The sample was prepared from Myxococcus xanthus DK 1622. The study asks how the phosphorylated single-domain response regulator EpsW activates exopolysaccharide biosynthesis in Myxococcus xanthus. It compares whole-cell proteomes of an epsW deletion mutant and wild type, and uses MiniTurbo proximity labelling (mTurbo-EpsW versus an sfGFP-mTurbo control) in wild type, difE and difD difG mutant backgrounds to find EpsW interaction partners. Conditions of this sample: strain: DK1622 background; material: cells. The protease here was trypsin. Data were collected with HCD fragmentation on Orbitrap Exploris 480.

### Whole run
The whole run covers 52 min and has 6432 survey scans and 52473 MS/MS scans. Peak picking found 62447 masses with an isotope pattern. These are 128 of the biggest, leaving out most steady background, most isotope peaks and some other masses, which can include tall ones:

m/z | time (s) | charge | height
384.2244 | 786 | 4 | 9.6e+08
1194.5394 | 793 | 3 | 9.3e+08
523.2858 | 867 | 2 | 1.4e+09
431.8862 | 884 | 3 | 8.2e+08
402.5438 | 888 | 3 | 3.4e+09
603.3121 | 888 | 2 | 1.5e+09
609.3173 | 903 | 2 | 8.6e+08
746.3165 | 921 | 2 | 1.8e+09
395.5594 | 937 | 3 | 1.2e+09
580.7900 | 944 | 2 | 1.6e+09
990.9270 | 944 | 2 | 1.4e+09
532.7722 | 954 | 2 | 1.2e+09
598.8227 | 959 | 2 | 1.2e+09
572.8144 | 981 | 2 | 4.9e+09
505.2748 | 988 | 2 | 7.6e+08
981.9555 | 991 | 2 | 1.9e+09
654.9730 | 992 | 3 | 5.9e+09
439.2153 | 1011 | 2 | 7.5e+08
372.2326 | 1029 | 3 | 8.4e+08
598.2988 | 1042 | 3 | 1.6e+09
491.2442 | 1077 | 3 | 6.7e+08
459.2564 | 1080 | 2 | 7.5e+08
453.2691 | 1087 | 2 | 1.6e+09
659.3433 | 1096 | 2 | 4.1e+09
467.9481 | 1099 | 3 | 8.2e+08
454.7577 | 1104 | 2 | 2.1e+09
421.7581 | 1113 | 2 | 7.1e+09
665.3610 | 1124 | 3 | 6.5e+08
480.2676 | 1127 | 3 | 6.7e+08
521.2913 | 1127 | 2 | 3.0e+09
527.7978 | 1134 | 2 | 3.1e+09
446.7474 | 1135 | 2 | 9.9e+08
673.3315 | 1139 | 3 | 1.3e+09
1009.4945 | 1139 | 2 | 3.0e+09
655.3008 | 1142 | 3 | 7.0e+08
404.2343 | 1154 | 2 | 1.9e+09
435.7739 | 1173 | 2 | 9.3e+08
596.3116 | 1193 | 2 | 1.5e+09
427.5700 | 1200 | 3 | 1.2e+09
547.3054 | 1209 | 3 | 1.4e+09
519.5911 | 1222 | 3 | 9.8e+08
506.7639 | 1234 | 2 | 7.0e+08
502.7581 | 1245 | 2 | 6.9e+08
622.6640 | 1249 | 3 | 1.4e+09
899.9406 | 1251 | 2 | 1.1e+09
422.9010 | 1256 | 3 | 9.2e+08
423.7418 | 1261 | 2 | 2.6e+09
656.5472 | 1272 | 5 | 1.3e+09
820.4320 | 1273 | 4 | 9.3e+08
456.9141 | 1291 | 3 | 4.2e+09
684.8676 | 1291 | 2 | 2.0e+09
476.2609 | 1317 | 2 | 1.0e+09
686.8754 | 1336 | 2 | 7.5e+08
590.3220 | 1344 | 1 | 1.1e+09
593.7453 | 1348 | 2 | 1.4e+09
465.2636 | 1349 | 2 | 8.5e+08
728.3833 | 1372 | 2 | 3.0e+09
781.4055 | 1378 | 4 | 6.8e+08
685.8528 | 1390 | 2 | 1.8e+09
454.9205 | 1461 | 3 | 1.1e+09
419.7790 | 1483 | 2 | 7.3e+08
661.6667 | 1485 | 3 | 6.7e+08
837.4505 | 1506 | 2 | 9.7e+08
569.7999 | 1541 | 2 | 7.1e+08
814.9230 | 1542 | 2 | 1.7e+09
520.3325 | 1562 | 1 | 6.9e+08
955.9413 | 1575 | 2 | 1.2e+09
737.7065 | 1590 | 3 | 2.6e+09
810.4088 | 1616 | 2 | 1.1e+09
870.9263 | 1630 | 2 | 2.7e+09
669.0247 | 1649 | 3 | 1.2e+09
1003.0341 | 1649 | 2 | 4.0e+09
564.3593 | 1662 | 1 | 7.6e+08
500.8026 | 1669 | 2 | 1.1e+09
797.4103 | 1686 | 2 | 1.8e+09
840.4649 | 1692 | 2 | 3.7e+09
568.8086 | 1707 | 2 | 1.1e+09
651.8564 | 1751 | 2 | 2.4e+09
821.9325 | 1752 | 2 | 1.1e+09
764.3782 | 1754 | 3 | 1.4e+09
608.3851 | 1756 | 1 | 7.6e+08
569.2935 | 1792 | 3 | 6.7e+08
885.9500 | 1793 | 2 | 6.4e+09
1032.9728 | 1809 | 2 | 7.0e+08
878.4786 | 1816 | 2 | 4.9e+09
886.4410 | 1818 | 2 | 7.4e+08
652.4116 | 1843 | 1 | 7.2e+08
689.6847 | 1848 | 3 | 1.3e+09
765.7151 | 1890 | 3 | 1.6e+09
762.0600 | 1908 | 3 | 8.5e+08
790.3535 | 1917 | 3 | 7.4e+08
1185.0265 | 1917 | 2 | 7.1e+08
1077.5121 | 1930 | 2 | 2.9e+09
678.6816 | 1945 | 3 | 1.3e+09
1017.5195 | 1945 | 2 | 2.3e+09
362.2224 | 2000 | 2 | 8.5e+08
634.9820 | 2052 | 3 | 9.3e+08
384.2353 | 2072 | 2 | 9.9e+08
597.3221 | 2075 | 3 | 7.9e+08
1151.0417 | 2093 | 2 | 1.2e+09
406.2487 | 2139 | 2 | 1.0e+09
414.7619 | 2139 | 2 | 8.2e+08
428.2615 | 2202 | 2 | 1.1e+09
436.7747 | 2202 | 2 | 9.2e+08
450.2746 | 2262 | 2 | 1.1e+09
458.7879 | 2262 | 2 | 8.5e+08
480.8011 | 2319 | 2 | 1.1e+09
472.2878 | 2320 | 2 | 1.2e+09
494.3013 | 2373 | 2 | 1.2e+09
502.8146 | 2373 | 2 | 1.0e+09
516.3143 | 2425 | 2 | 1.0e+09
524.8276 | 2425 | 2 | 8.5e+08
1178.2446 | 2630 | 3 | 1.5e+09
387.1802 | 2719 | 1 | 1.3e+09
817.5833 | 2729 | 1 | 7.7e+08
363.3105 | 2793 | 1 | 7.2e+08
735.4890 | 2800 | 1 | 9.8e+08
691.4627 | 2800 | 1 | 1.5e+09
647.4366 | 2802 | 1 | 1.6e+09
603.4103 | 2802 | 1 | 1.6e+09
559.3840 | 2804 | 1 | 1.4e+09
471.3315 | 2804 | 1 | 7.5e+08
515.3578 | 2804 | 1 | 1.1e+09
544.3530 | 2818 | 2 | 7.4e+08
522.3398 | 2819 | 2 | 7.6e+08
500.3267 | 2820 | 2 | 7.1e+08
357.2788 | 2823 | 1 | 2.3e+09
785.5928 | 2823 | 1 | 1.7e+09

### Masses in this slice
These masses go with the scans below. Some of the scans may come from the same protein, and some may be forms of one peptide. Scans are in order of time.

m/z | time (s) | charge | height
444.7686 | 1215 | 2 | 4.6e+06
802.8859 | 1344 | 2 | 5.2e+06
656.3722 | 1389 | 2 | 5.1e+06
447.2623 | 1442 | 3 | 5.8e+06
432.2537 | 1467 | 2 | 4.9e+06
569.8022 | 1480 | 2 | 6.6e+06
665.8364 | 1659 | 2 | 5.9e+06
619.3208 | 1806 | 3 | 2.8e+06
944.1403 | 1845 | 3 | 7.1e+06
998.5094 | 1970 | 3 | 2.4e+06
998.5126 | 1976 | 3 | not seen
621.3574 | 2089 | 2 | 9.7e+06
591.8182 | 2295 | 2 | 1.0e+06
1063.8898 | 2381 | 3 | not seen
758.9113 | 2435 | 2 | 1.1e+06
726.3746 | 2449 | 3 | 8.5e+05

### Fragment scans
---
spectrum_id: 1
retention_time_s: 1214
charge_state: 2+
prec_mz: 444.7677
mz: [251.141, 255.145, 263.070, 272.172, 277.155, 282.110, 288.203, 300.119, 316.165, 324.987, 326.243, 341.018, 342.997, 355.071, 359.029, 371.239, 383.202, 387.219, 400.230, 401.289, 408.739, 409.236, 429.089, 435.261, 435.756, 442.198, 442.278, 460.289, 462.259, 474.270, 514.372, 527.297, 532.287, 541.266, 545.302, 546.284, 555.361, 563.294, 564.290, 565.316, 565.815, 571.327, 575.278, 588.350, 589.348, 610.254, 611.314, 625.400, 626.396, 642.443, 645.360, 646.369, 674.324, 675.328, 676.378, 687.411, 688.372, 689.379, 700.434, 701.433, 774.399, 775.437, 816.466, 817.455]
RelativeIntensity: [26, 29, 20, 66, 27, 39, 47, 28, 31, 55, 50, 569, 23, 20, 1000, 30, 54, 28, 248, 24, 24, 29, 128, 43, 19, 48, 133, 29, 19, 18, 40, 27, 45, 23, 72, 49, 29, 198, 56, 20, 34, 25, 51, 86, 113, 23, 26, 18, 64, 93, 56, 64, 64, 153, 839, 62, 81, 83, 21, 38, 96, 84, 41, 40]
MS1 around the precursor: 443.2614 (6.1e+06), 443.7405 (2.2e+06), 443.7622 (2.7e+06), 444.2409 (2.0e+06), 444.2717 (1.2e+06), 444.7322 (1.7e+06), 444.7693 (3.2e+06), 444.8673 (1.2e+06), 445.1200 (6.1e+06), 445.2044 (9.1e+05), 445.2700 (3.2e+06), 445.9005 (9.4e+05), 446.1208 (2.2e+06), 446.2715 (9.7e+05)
Leading candidate: LVLYPQR
Confidence: 0.70
What each peak is: 326.24 [b3] | 383.20 [y3-NH3] | 400.23 [y3] | 563.29 [y4] | 676.38 [y5]

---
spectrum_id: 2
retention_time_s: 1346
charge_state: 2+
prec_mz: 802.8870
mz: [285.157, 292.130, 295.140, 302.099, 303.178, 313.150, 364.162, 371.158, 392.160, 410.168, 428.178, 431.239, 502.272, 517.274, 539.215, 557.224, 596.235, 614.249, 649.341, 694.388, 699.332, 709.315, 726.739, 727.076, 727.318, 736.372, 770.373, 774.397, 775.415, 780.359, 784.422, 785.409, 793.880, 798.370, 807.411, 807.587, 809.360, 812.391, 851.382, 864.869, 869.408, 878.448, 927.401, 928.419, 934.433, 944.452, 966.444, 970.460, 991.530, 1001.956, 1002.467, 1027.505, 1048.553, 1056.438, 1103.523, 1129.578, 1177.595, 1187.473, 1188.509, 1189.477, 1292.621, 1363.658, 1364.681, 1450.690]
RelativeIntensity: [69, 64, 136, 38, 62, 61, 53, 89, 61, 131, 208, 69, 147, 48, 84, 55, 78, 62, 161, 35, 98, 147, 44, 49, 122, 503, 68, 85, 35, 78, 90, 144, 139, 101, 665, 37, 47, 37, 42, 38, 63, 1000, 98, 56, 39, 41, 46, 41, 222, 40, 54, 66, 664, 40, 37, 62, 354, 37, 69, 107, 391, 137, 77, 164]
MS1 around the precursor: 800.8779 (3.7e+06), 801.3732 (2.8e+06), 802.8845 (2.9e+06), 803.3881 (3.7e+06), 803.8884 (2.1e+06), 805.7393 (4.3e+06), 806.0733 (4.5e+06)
Leading candidate: GPSADEGLAASFAQQR
Confidence: 0.99
What each peak is: 285.16 [a4] | 295.14 [b4-H2O] | 302.10 [internal DEG] | 303.18 [y2] | 313.15 [b4] | 371.16 [internal PSAD] | 410.17 [b5-H2O] | 428.18 [b5] | 431.24 [y3] | 502.27 [y4] | 539.22 [b6-H2O] | 557.22 [b6] | 596.24 [b7-H2O] | 649.34 [y5] | 709.32 [b8-H2O] | 736.37 [y6] | 770.37 [a9] | 780.36 [b9-H2O] | 793.88 [precursor-H2O++] | 798.37 [b9] | 807.41 [y7] | 851.38 [b10-H2O] | 869.41 [b10] | 878.45 [y8] | 991.53 [y9] | 1048.55 [y10] | 1177.60 [y11] | 1292.62 [y12] | 1363.66 [y13] | 1450.69 [y14]

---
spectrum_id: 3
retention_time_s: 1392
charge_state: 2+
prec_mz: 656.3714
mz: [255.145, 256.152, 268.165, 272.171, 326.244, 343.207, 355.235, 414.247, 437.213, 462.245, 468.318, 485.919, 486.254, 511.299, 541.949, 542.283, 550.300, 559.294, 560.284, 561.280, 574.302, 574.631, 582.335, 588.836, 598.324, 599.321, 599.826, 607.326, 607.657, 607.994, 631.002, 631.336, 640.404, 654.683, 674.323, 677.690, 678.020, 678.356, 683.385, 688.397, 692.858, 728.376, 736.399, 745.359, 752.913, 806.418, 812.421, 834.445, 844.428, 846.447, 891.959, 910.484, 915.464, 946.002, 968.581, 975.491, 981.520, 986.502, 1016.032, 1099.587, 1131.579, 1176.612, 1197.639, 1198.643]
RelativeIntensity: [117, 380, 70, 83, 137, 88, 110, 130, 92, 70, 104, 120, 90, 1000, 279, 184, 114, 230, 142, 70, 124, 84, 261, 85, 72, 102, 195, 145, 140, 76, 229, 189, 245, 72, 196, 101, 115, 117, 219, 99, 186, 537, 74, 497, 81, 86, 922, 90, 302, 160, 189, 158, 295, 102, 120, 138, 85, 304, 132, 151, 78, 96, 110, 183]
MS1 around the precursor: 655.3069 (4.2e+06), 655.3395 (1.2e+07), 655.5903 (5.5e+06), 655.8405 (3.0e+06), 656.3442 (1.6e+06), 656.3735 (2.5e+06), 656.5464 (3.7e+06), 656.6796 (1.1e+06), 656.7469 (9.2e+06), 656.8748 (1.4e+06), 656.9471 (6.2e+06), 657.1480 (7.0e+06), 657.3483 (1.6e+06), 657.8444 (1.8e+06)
Leading candidate: VLLAAVADGAGAQR
Confidence: 0.99
What each peak is: 326.24 [b3] | 355.24 [internal LAAV] | 468.32 [b5] | 550.30 [y12++] | 559.29 [y6] | 598.32 [y13-NH3++] | 674.32 [y7] | 745.36 [y8] | 844.43 [y9] | 915.46 [y10] | 986.50 [y11] | 1099.59 [y12]
Further peaks fit a co-eluting peptide: RGQGPETTIVHHAAPAPVAASVGVEYTAPAAPR/5 at m/z 656.55, with 272.17 [y2] | 343.21 [y3] | 414.25 [y4] | 511.30 [y5] | 582.34 [y6] | 683.39 [y7] | 846.45 [y8] | 975.49 [y9] | 1131.58 [y11] | 1176.61 [b11]

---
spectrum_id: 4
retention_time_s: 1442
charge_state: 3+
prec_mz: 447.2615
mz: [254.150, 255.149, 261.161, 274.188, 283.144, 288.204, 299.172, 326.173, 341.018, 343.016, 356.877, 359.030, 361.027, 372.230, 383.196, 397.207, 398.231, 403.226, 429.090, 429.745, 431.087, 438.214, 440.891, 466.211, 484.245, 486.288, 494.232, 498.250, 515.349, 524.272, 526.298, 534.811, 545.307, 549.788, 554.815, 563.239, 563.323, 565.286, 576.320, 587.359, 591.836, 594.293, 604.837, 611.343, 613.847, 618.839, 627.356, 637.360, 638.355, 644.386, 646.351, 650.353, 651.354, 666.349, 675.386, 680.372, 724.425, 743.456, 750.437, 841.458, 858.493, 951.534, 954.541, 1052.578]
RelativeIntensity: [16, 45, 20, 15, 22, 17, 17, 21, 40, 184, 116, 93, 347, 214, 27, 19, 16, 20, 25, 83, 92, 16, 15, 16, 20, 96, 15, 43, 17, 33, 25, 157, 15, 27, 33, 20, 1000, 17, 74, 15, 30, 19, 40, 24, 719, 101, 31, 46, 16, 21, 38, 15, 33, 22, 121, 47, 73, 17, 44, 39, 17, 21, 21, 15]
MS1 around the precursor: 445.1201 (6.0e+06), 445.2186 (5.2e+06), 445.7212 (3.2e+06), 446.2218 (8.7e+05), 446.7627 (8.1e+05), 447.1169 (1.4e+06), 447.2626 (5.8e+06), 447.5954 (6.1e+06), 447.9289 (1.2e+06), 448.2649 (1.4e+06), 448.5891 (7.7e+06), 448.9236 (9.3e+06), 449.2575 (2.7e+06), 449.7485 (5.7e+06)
Leading candidate: LTGPLDVEALRR
Confidence: 0.99
What each peak is: 254.15 [b3-H2O] | 326.17 [internal PLD] | 356.88 [y9+++] | 372.23 [y6++] | 383.20 [internal GPLD] | 429.75 [y7++] | 486.29 [y8++] | 515.35 [y4] | 526.30 [y9-NH3++] | 534.81 [y9++] | 554.82 [y10-NH3++] | 563.32 [y10++] | 604.84 [y11-H2O++] | 613.85 [y11++] | 627.36 [y5-NH3] | 644.39 [y5] | 743.46 [y6] | 841.46 [y7-NH3] | 858.49 [y7] | 954.54 [y8-NH3]

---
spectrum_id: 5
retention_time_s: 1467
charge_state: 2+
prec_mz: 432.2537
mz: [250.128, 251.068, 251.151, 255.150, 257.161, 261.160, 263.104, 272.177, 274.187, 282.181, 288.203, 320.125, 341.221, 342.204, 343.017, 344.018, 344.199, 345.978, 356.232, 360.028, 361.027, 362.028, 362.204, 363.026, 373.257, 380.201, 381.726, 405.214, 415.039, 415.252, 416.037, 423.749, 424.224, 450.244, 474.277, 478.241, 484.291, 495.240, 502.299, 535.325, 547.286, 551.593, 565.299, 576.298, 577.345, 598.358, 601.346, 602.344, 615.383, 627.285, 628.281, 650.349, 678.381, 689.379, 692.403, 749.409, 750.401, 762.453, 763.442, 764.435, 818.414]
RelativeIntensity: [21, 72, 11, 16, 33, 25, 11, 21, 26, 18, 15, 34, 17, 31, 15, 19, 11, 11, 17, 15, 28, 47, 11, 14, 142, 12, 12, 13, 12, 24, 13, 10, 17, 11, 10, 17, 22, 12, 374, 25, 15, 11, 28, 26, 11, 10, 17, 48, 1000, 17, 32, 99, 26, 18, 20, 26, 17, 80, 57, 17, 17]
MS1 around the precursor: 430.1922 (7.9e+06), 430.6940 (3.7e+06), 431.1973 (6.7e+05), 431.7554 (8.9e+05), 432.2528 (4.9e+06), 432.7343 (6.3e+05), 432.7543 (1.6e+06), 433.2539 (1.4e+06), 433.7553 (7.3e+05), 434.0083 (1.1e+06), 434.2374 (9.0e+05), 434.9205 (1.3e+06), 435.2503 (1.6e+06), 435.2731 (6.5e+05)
Leading candidate: TFLEVVR
Confidence: 0.99
What each peak is: 257.16 [y2-NH3] | 261.16 [internal FL] | 274.19 [y2] | 342.20 [internal LEV] | 344.20 [b3-H2O] | 356.23 [y3-NH3] | 362.20 [b3] | 373.26 [y3] | 381.73 [y6++] | 484.29 [y4-H2O] | 502.30 [y4] | 598.36 [y5-NH3] | 615.38 [y5] | 689.38 [b6] | 762.45 [y6]

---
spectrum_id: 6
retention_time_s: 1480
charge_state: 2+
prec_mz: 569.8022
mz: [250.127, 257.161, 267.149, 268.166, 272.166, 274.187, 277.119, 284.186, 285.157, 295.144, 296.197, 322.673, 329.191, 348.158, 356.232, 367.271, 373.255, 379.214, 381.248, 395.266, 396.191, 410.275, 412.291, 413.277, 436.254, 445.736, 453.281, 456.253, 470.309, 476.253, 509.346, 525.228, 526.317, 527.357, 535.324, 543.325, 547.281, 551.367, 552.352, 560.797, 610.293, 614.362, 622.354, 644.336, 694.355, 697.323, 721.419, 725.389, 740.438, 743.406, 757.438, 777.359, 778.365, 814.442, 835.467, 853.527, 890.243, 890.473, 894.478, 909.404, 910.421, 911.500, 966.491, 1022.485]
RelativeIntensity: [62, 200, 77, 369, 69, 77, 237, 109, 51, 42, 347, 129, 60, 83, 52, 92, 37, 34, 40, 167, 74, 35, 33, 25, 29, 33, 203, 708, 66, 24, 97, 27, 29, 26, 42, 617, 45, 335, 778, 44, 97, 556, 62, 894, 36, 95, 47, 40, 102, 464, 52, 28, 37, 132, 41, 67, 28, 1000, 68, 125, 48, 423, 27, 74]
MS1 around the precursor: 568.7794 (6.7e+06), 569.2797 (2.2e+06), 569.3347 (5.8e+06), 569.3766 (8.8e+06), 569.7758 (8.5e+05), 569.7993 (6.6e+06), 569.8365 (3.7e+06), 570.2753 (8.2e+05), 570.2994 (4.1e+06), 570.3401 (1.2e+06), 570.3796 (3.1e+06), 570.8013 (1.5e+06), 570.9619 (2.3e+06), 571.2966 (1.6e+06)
Leading candidate: TFFEAPTVAR
Confidence: 0.85
What each peak is: 272.17 [y5++] | 348.16 [internal FEA] | 396.19 [b3] | 445.74 [y8++] | 525.23 [b4] | 543.33 [y5] | 560.80 [precursor-H2O++] | 614.36 [y6] | 725.39 [y7-H2O] | 743.41 [y7] | 890.47 [y8]
Further peaks fit a co-eluting peptide: LLPGLPATEAR/2 at m/z 569.34, with 381.25 [b4] | 547.28 [y5] | 644.34 [y6] | 814.44 [y8] | 911.50 [y9]

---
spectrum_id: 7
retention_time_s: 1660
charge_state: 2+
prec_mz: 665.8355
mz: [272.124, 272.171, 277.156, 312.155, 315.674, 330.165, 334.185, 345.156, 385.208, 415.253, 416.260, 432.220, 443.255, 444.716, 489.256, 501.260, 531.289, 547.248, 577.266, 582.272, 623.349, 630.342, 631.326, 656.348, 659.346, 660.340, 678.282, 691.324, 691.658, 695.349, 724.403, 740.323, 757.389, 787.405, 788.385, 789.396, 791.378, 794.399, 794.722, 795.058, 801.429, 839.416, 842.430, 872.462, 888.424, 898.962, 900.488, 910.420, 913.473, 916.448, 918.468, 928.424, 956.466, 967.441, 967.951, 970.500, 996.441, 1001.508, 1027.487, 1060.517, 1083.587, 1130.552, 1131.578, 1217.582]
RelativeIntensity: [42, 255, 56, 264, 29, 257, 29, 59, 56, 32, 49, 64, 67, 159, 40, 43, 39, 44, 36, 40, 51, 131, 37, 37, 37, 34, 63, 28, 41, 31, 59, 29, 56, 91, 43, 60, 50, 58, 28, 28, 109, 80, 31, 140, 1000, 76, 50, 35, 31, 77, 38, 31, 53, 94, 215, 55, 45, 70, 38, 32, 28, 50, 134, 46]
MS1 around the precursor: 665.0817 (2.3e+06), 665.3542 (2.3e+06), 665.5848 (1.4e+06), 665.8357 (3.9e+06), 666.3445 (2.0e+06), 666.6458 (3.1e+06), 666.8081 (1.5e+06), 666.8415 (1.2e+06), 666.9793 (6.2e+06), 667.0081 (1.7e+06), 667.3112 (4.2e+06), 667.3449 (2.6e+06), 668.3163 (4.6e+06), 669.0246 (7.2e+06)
Leading candidate: LSELPLMDAGER
Confidence: 0.99
What each peak is: 312.16 [b3-H2O] | 330.17 [b3] | 415.25 [a4] | 432.22 [y4] | 443.26 [b4] | 444.72 [y8++] | 501.26 [y9++] | 547.25 [y5] | 678.28 [y6] | 791.38 [y7] | 888.42 [y8] | 970.50 [b9] | 1001.51 [y9] | 1130.55 [y10] | 1217.58 [y11]

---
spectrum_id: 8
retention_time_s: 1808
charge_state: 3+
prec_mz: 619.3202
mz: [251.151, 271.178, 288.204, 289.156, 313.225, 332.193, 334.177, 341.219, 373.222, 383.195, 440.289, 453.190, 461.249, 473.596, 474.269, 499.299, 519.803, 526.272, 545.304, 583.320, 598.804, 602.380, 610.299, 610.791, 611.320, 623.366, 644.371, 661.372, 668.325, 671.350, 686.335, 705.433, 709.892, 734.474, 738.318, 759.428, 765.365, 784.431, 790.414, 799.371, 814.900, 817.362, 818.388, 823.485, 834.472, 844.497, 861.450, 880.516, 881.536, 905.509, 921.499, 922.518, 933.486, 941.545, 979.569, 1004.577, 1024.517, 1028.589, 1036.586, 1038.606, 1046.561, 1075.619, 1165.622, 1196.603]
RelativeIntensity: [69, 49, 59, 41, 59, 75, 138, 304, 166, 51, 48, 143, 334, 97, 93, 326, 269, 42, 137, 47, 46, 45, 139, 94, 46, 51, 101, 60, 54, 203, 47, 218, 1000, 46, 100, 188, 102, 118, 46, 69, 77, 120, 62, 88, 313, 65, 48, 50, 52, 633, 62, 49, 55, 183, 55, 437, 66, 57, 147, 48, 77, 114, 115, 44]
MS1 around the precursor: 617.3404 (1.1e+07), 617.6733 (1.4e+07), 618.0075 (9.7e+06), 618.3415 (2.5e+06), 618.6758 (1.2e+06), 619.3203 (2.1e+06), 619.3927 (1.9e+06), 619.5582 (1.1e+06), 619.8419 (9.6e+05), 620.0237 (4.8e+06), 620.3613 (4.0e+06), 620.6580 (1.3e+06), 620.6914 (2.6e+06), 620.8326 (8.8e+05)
Leading candidate: GATHAFTMPPSLVAGLER with an M+1 precursor
Confidence: 0.90
What each peak is: 474.27 [y4] | 519.80 [y10++] | 545.30 [y5] | 644.37 [y6] | 668.33 [b7-H2O] | 686.34 [b7] | 799.37 [b8-H2O] | 817.36 [b8] | 844.50 [y8] | 941.55 [y9] | 1038.61 [y10]

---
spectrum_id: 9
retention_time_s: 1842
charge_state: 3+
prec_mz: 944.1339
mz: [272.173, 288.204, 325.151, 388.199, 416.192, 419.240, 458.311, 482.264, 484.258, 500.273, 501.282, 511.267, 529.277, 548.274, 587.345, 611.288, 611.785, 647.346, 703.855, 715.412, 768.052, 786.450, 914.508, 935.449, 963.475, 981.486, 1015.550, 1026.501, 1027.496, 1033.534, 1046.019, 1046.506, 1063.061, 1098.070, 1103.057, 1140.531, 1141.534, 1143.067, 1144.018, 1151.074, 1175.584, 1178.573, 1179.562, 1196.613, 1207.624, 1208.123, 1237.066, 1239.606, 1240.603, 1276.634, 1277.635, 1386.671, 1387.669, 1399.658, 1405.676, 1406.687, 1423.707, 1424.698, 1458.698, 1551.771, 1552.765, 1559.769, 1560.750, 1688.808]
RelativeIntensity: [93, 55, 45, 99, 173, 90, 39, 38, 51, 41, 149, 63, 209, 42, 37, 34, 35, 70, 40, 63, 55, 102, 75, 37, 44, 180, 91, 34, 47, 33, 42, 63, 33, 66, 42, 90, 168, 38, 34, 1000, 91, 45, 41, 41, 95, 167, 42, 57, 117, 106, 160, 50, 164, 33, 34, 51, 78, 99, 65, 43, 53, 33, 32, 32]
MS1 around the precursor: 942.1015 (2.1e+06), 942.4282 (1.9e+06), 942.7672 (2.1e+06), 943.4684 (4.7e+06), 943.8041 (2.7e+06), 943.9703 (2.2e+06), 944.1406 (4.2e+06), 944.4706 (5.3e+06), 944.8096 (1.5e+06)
Leading candidate: TGAWLPLEPVSRPASGEATFDVSSAQR with an M+1 precursor
Confidence: 0.60
What each peak is: 388.20 [a4] | 416.19 [b4] | 501.28 [a5] | 511.27 [b5-H2O] | 529.28 [b5] | 548.27 [y5] | 647.35 [y6] | 981.49 [y19++] | 1151.07 [y22++] | 1207.62 [y23++] | 1208.12 [y23++ isotope]

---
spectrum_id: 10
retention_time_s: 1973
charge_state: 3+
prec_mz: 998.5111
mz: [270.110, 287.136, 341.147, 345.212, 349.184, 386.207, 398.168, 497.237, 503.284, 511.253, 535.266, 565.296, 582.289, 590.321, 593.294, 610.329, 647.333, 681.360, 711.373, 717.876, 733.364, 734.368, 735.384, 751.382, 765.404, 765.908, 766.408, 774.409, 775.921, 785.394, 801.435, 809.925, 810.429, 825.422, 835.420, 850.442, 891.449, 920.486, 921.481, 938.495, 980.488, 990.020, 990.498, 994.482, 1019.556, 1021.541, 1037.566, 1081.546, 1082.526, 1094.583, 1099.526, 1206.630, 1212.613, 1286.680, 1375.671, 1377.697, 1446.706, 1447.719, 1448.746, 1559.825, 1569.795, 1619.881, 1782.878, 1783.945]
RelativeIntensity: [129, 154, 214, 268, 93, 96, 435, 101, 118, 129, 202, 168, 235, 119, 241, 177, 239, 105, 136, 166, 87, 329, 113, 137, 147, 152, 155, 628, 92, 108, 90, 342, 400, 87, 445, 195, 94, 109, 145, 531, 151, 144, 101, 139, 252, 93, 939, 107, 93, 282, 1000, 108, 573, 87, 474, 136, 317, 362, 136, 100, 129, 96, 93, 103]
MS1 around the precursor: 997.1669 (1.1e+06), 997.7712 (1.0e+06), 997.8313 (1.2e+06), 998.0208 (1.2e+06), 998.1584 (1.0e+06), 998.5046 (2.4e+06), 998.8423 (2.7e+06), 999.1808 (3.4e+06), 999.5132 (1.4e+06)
Leading candidate: QPSTPVTGGIVGPDQLAYITYTSGSTGTPK
Confidence: 0.98
What each peak is: 270.11 [internal GPD] | 341.15 [internal PDQ] | 345.21 [y3] | 398.17 [internal GPDQ] | 503.28 [y5] | 511.25 [b5] | 590.32 [y6] | 593.29 [b6-NH3] | 610.33 [b6] | 647.33 [y7] | 711.37 [b7] | 734.37 [y8] | 825.42 [b9] | 835.42 [y9] | 920.49 [b10-H2O] | 921.48 [b10-NH3] | 938.50 [b10] | 980.49 [y10-H2O] | 1019.56 [b11-H2O] | 1037.57 [b11] | 1094.58 [b12] | 1099.53 [y11] | 1212.61 [y12] | 1375.67 [y13] | 1446.71 [y14] | 1447.72 [y14 isotope] | 1559.83 [y15]

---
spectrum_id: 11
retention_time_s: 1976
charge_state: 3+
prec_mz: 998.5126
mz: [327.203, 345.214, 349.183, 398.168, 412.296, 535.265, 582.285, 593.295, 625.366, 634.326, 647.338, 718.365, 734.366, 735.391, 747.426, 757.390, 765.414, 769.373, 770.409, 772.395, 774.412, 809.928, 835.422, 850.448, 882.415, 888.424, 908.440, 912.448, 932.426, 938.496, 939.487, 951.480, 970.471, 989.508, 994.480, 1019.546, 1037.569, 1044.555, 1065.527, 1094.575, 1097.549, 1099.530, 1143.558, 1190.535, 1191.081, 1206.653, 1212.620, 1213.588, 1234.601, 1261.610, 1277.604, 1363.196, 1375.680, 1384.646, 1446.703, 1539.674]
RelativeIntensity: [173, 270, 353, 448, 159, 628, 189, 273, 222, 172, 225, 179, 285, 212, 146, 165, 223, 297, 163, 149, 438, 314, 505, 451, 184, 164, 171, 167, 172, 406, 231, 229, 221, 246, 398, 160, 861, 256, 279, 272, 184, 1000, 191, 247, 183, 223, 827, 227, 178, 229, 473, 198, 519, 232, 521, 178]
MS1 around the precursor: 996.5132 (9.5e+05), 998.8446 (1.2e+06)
The same precursor as scan 10 and at about the same time. Recurring here: scan 10's y3, y7, y8, y9, y11, y12, y13 and y14.
Leading candidate: QPSTPVTGGIVGPDQLAYITYTSGSTGTPK
Confidence: 0.90
What each peak is: 327.20 [y3-H2O] | 345.21 [y3] | 398.17 [internal GPDQ] | 593.30 [b6-NH3] | 647.34 [y7] | 734.37 [y8] | 835.42 [y9] | 938.50 [b10] | 970.47 [y19-NH3++] | 1019.55 [b11-H2O] | 1037.57 [b11] | 1094.58 [b12] | 1099.53 [y11] | 1212.62 [y12] | 1375.68 [y13] | 1446.70 [y14]

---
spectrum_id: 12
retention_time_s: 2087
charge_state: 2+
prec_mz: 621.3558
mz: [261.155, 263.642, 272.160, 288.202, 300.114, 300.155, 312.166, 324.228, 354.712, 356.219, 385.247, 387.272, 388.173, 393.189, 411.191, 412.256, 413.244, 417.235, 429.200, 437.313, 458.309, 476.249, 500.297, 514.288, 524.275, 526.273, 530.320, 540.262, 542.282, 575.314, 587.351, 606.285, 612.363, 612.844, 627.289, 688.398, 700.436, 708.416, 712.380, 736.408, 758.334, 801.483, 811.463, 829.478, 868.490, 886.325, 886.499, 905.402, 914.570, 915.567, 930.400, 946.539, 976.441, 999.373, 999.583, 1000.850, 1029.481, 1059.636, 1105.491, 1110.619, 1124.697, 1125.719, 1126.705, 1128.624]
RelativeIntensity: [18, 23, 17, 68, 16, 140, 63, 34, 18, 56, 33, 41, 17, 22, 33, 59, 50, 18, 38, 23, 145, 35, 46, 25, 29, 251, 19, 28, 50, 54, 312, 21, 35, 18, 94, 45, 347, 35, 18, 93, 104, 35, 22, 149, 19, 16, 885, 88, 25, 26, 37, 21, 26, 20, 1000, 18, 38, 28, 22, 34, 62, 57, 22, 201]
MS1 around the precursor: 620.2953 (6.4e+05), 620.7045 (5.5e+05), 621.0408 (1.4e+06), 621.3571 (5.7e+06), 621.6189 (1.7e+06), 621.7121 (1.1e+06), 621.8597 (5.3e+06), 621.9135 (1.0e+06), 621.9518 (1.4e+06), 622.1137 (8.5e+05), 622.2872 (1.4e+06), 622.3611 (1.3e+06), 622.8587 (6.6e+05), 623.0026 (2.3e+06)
Leading candidate: IELGEIEAVLR
Confidence: 0.99
What each peak is: 288.20 [y2] | 300.16 [internal ELG] | 356.22 [b3] | 385.25 [a4] | 387.27 [y3] | 413.24 [b4] | 429.20 [internal ELGE] | 458.31 [y4] | 500.30 [y9++] | 514.29 [a5] | 524.28 [b5-H2O] | 542.28 [b5] | 587.35 [y5] | 612.84 [precursor-NH3++] | 700.44 [y6] | 811.46 [y7-H2O] | 829.48 [y7] | 868.49 [y8-H2O] | 886.50 [y8] | 999.58 [y9] | 1110.62 [y10-H2O] | 1128.62 [y10]
Further peaks fit a co-eluting peptide: LQSTEAQEAFMSFMSR/3 at m/z 621.62, with 393.19 [y3] | 540.26 [y4] | 627.29 [y5] | 758.33 [y6] | 905.40 [y7] | 976.44 [y8]

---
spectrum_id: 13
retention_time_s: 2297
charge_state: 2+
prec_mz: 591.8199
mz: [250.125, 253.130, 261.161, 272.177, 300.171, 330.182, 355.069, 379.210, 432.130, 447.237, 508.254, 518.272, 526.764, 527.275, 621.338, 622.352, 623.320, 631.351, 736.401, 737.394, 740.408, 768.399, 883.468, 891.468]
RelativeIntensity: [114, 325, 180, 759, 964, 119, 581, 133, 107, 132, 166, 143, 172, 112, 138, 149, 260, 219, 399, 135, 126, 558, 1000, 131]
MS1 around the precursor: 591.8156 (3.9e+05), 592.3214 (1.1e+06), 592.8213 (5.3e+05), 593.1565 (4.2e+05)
Leading candidate: LWFLEQLHP
Confidence: 0.80
Other contenders: LWFIEQLHP 0.20
The I/L forms fit the peaks equally well.
What each peak is under the best match: 253.13 [y2] | 261.16 [internal FL] | 272.18 [a2] | 300.17 [b2] | 379.21 [internal QLH] | 447.24 [b3] | 508.25 [internal EQLH] | 526.76 [y8-NH3++] | 623.32 [y5] | 736.40 [y6] | 883.47 [y7]

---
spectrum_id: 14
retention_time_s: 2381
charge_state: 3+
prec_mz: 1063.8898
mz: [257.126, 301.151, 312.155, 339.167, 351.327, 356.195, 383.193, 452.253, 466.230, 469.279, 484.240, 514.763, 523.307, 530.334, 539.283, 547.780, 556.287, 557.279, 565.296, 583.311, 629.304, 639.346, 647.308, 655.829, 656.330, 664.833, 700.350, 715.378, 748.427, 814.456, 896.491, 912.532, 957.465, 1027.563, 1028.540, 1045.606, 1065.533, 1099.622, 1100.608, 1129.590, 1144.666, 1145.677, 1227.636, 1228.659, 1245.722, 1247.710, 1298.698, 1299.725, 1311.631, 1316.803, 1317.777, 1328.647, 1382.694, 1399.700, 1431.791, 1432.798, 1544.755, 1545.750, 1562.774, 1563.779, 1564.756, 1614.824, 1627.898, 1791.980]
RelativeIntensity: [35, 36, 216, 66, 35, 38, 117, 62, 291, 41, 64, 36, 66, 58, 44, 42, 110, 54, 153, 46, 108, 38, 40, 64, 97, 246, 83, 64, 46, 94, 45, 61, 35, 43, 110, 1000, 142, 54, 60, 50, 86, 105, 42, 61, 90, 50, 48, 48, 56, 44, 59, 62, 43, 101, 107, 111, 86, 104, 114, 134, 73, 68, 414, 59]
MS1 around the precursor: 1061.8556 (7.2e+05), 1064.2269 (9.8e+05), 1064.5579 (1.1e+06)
Leading candidate: QQVLSTWNATQAAYPVDATVPSLFAAQALK
Confidence: 0.90
What each peak is: 257.13 [b2] | 301.15 [internal ATQ] | 312.16 [internal PVD] | 339.17 [b3-NH3] | 356.20 [b3] | 383.19 [internal PVDA] | 452.25 [b4-NH3] | 469.28 [b4] | 484.24 [internal PVDAT] | 523.31 [y10++] | 530.33 [y5] | 539.28 [b5-NH3] | 583.31 [internal PVDATV] | 639.35 [b6-H2O] | 748.43 [y7] | 814.46 [y16++] | 957.47 [b8] | 1045.61 [y10] | 1144.67 [y11] | 1145.68 [y11 isotope] | 1245.72 [y12] | 1299.73 [y13-NH3] | 1311.63 [b12-NH3] | 1328.65 [b12] | 1382.69 [b13-NH3] | 1399.70 [b13] | 1431.79 [y14] | 1432.80 [y14 isotope] | 1544.76 [b14-H2O] | 1545.75 [b14-NH3] | 1562.77 [b14] | 1563.78 [b14 isotope] | 1627.90 [y16]

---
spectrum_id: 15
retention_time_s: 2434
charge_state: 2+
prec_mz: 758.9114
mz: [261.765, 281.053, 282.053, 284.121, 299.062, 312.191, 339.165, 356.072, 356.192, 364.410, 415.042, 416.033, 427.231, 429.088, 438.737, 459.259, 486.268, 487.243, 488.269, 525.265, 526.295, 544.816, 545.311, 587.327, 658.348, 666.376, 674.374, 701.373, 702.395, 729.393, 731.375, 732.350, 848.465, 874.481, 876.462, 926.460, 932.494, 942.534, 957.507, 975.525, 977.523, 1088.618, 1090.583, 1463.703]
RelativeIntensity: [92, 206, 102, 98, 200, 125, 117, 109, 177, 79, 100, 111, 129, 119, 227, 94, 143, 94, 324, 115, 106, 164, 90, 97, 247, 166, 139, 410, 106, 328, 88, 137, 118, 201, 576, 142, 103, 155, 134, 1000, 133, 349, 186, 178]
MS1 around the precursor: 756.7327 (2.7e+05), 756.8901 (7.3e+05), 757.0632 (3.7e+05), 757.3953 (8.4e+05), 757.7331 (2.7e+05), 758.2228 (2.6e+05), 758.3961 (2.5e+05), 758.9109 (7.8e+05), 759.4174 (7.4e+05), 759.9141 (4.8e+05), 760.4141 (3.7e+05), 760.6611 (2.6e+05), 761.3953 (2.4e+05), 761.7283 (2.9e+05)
Leading candidate: TPLFQAAFVLQNAP
Confidence: 0.99
What each peak is: 284.12 [y3-NH3] | 312.19 [b3] | 356.19 [internal LQN] | 427.23 [internal LQNA] | 459.26 [b4] | 486.27 [internal PLFQ] | 525.27 [y5-NH3] | 587.33 [b5] | 658.35 [b6] | 729.39 [b7] | 848.47 [a8] | 876.46 [b8] | 957.51 [b9-H2O] | 975.53 [b9] | 1088.62 [b10]

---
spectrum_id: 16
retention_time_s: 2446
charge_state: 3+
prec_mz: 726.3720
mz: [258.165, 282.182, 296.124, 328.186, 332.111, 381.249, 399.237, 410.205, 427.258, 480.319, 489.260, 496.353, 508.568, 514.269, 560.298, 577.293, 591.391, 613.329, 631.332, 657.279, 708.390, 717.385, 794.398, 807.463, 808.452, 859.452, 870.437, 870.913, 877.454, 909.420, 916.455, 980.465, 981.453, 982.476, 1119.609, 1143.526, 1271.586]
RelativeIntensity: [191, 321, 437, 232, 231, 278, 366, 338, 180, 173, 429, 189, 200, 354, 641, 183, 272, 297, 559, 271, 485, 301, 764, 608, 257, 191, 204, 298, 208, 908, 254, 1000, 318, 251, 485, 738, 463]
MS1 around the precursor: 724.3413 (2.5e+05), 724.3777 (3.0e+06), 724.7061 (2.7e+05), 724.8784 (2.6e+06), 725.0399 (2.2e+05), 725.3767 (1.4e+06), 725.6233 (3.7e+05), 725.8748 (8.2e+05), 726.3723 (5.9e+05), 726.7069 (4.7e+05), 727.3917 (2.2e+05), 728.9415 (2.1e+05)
Leading candidate: ESPLPALVVQYADYAAWQR
Confidence: 0.99
What each peak is: 282.18 [internal LPA] | 296.12 [b3-H2O] | 381.25 [internal PALV] | 480.32 [internal PALVV] | 489.26 [y3] | 560.30 [y4] | 577.29 [b6-H2O] | 591.39 [internal PLPALV] | 631.33 [y5] | 708.39 [b7] | 794.40 [y6] | 807.46 [b8] | 909.42 [y7] | 980.47 [y8] | 1143.53 [y9] | 1271.59 [y10]

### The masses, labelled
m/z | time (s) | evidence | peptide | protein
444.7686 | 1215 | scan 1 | LVLYPQR (uncertain) | Non-ribosomal peptide synthetase/polyketide synthase (Q1D5W2), if the peptide is right
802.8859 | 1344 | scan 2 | GPSADEGLAASFAQQR | Non-ribosomal peptide synthetase/polyketide synthase (Q1D5W2)
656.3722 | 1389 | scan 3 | VLLAAVADGAGAQR | Non-ribosomal peptide synthetase/polyketide synthase (Q1D5W2)
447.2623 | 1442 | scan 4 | LTGPLDVEALRR | Non-ribosomal peptide synthetase/polyketide synthase (Q1D5W2)
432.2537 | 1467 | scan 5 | TFLEVVR | Non-ribosomal peptide synthetase/polyketide synthase (Q1D5W2)
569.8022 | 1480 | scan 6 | TFFEAPTVAR | Non-ribosomal peptide synthetase/polyketide synthase (Q1D5W2)
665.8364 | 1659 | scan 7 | LSELPLMDAGER | Non-ribosomal peptide synthetase/polyketide synthase (Q1D5W2)
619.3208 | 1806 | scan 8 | GATHAFTMPPSLVAGLER with an M+1 precursor | Non-ribosomal peptide synthetase/polyketide synthase (Q1D5W2)
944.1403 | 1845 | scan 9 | TGAWLPLEPVSRPASGEATFDVSSAQR with an M+1 precursor (uncertain) | Non-ribosomal peptide synthetase/polyketide synthase (Q1D5W2), if the peptide is right
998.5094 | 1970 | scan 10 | QPSTPVTGGIVGPDQLAYITYTSGSTGTPK | Non-ribosomal peptide synthetase/polyketide synthase (Q1D5W2)
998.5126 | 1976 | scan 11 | QPSTPVTGGIVGPDQLAYITYTSGSTGTPK | Non-ribosomal peptide synthetase/polyketide synthase (Q1D5W2)
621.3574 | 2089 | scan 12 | IELGEIEAVLR | Non-ribosomal peptide synthetase/polyketide synthase (Q1D5W2)
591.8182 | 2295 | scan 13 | LWFLEQLHP (I or L uncertain) | Non-ribosomal peptide synthetase/polyketide synthase (Q1D5W2)
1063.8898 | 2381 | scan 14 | QQVLSTWNATQAAYPVDATVPSLFAAQALK | Non-ribosomal peptide synthetase/polyketide synthase (Q1D5W2)
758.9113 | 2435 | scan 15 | TPLFQAAFVLQNAP | Non-ribosomal peptide synthetase/polyketide synthase (Q1D5W2)
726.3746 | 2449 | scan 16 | ESPLPALVVQYADYAAWQR | Non-ribosomal peptide synthetase/polyketide synthase (Q1D5W2)

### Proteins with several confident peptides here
- Scans 2, 3, 4, 5, 6, 7, 8, 10, 11, 12, 13, 14, 15 and 16: 13 peptides of Non-ribosomal peptide synthetase/polyketide synthase (MXAN_3779, Q1D5W2). These scans cover residues 2168-2192, 2205-2223, 2395-2412, 2517-2530, 3039-3049, 3192-3201, 3392-3410, 3648-3703 and 3822-3851 of its 14274 residues. Scans 1 and 9 may belong here too.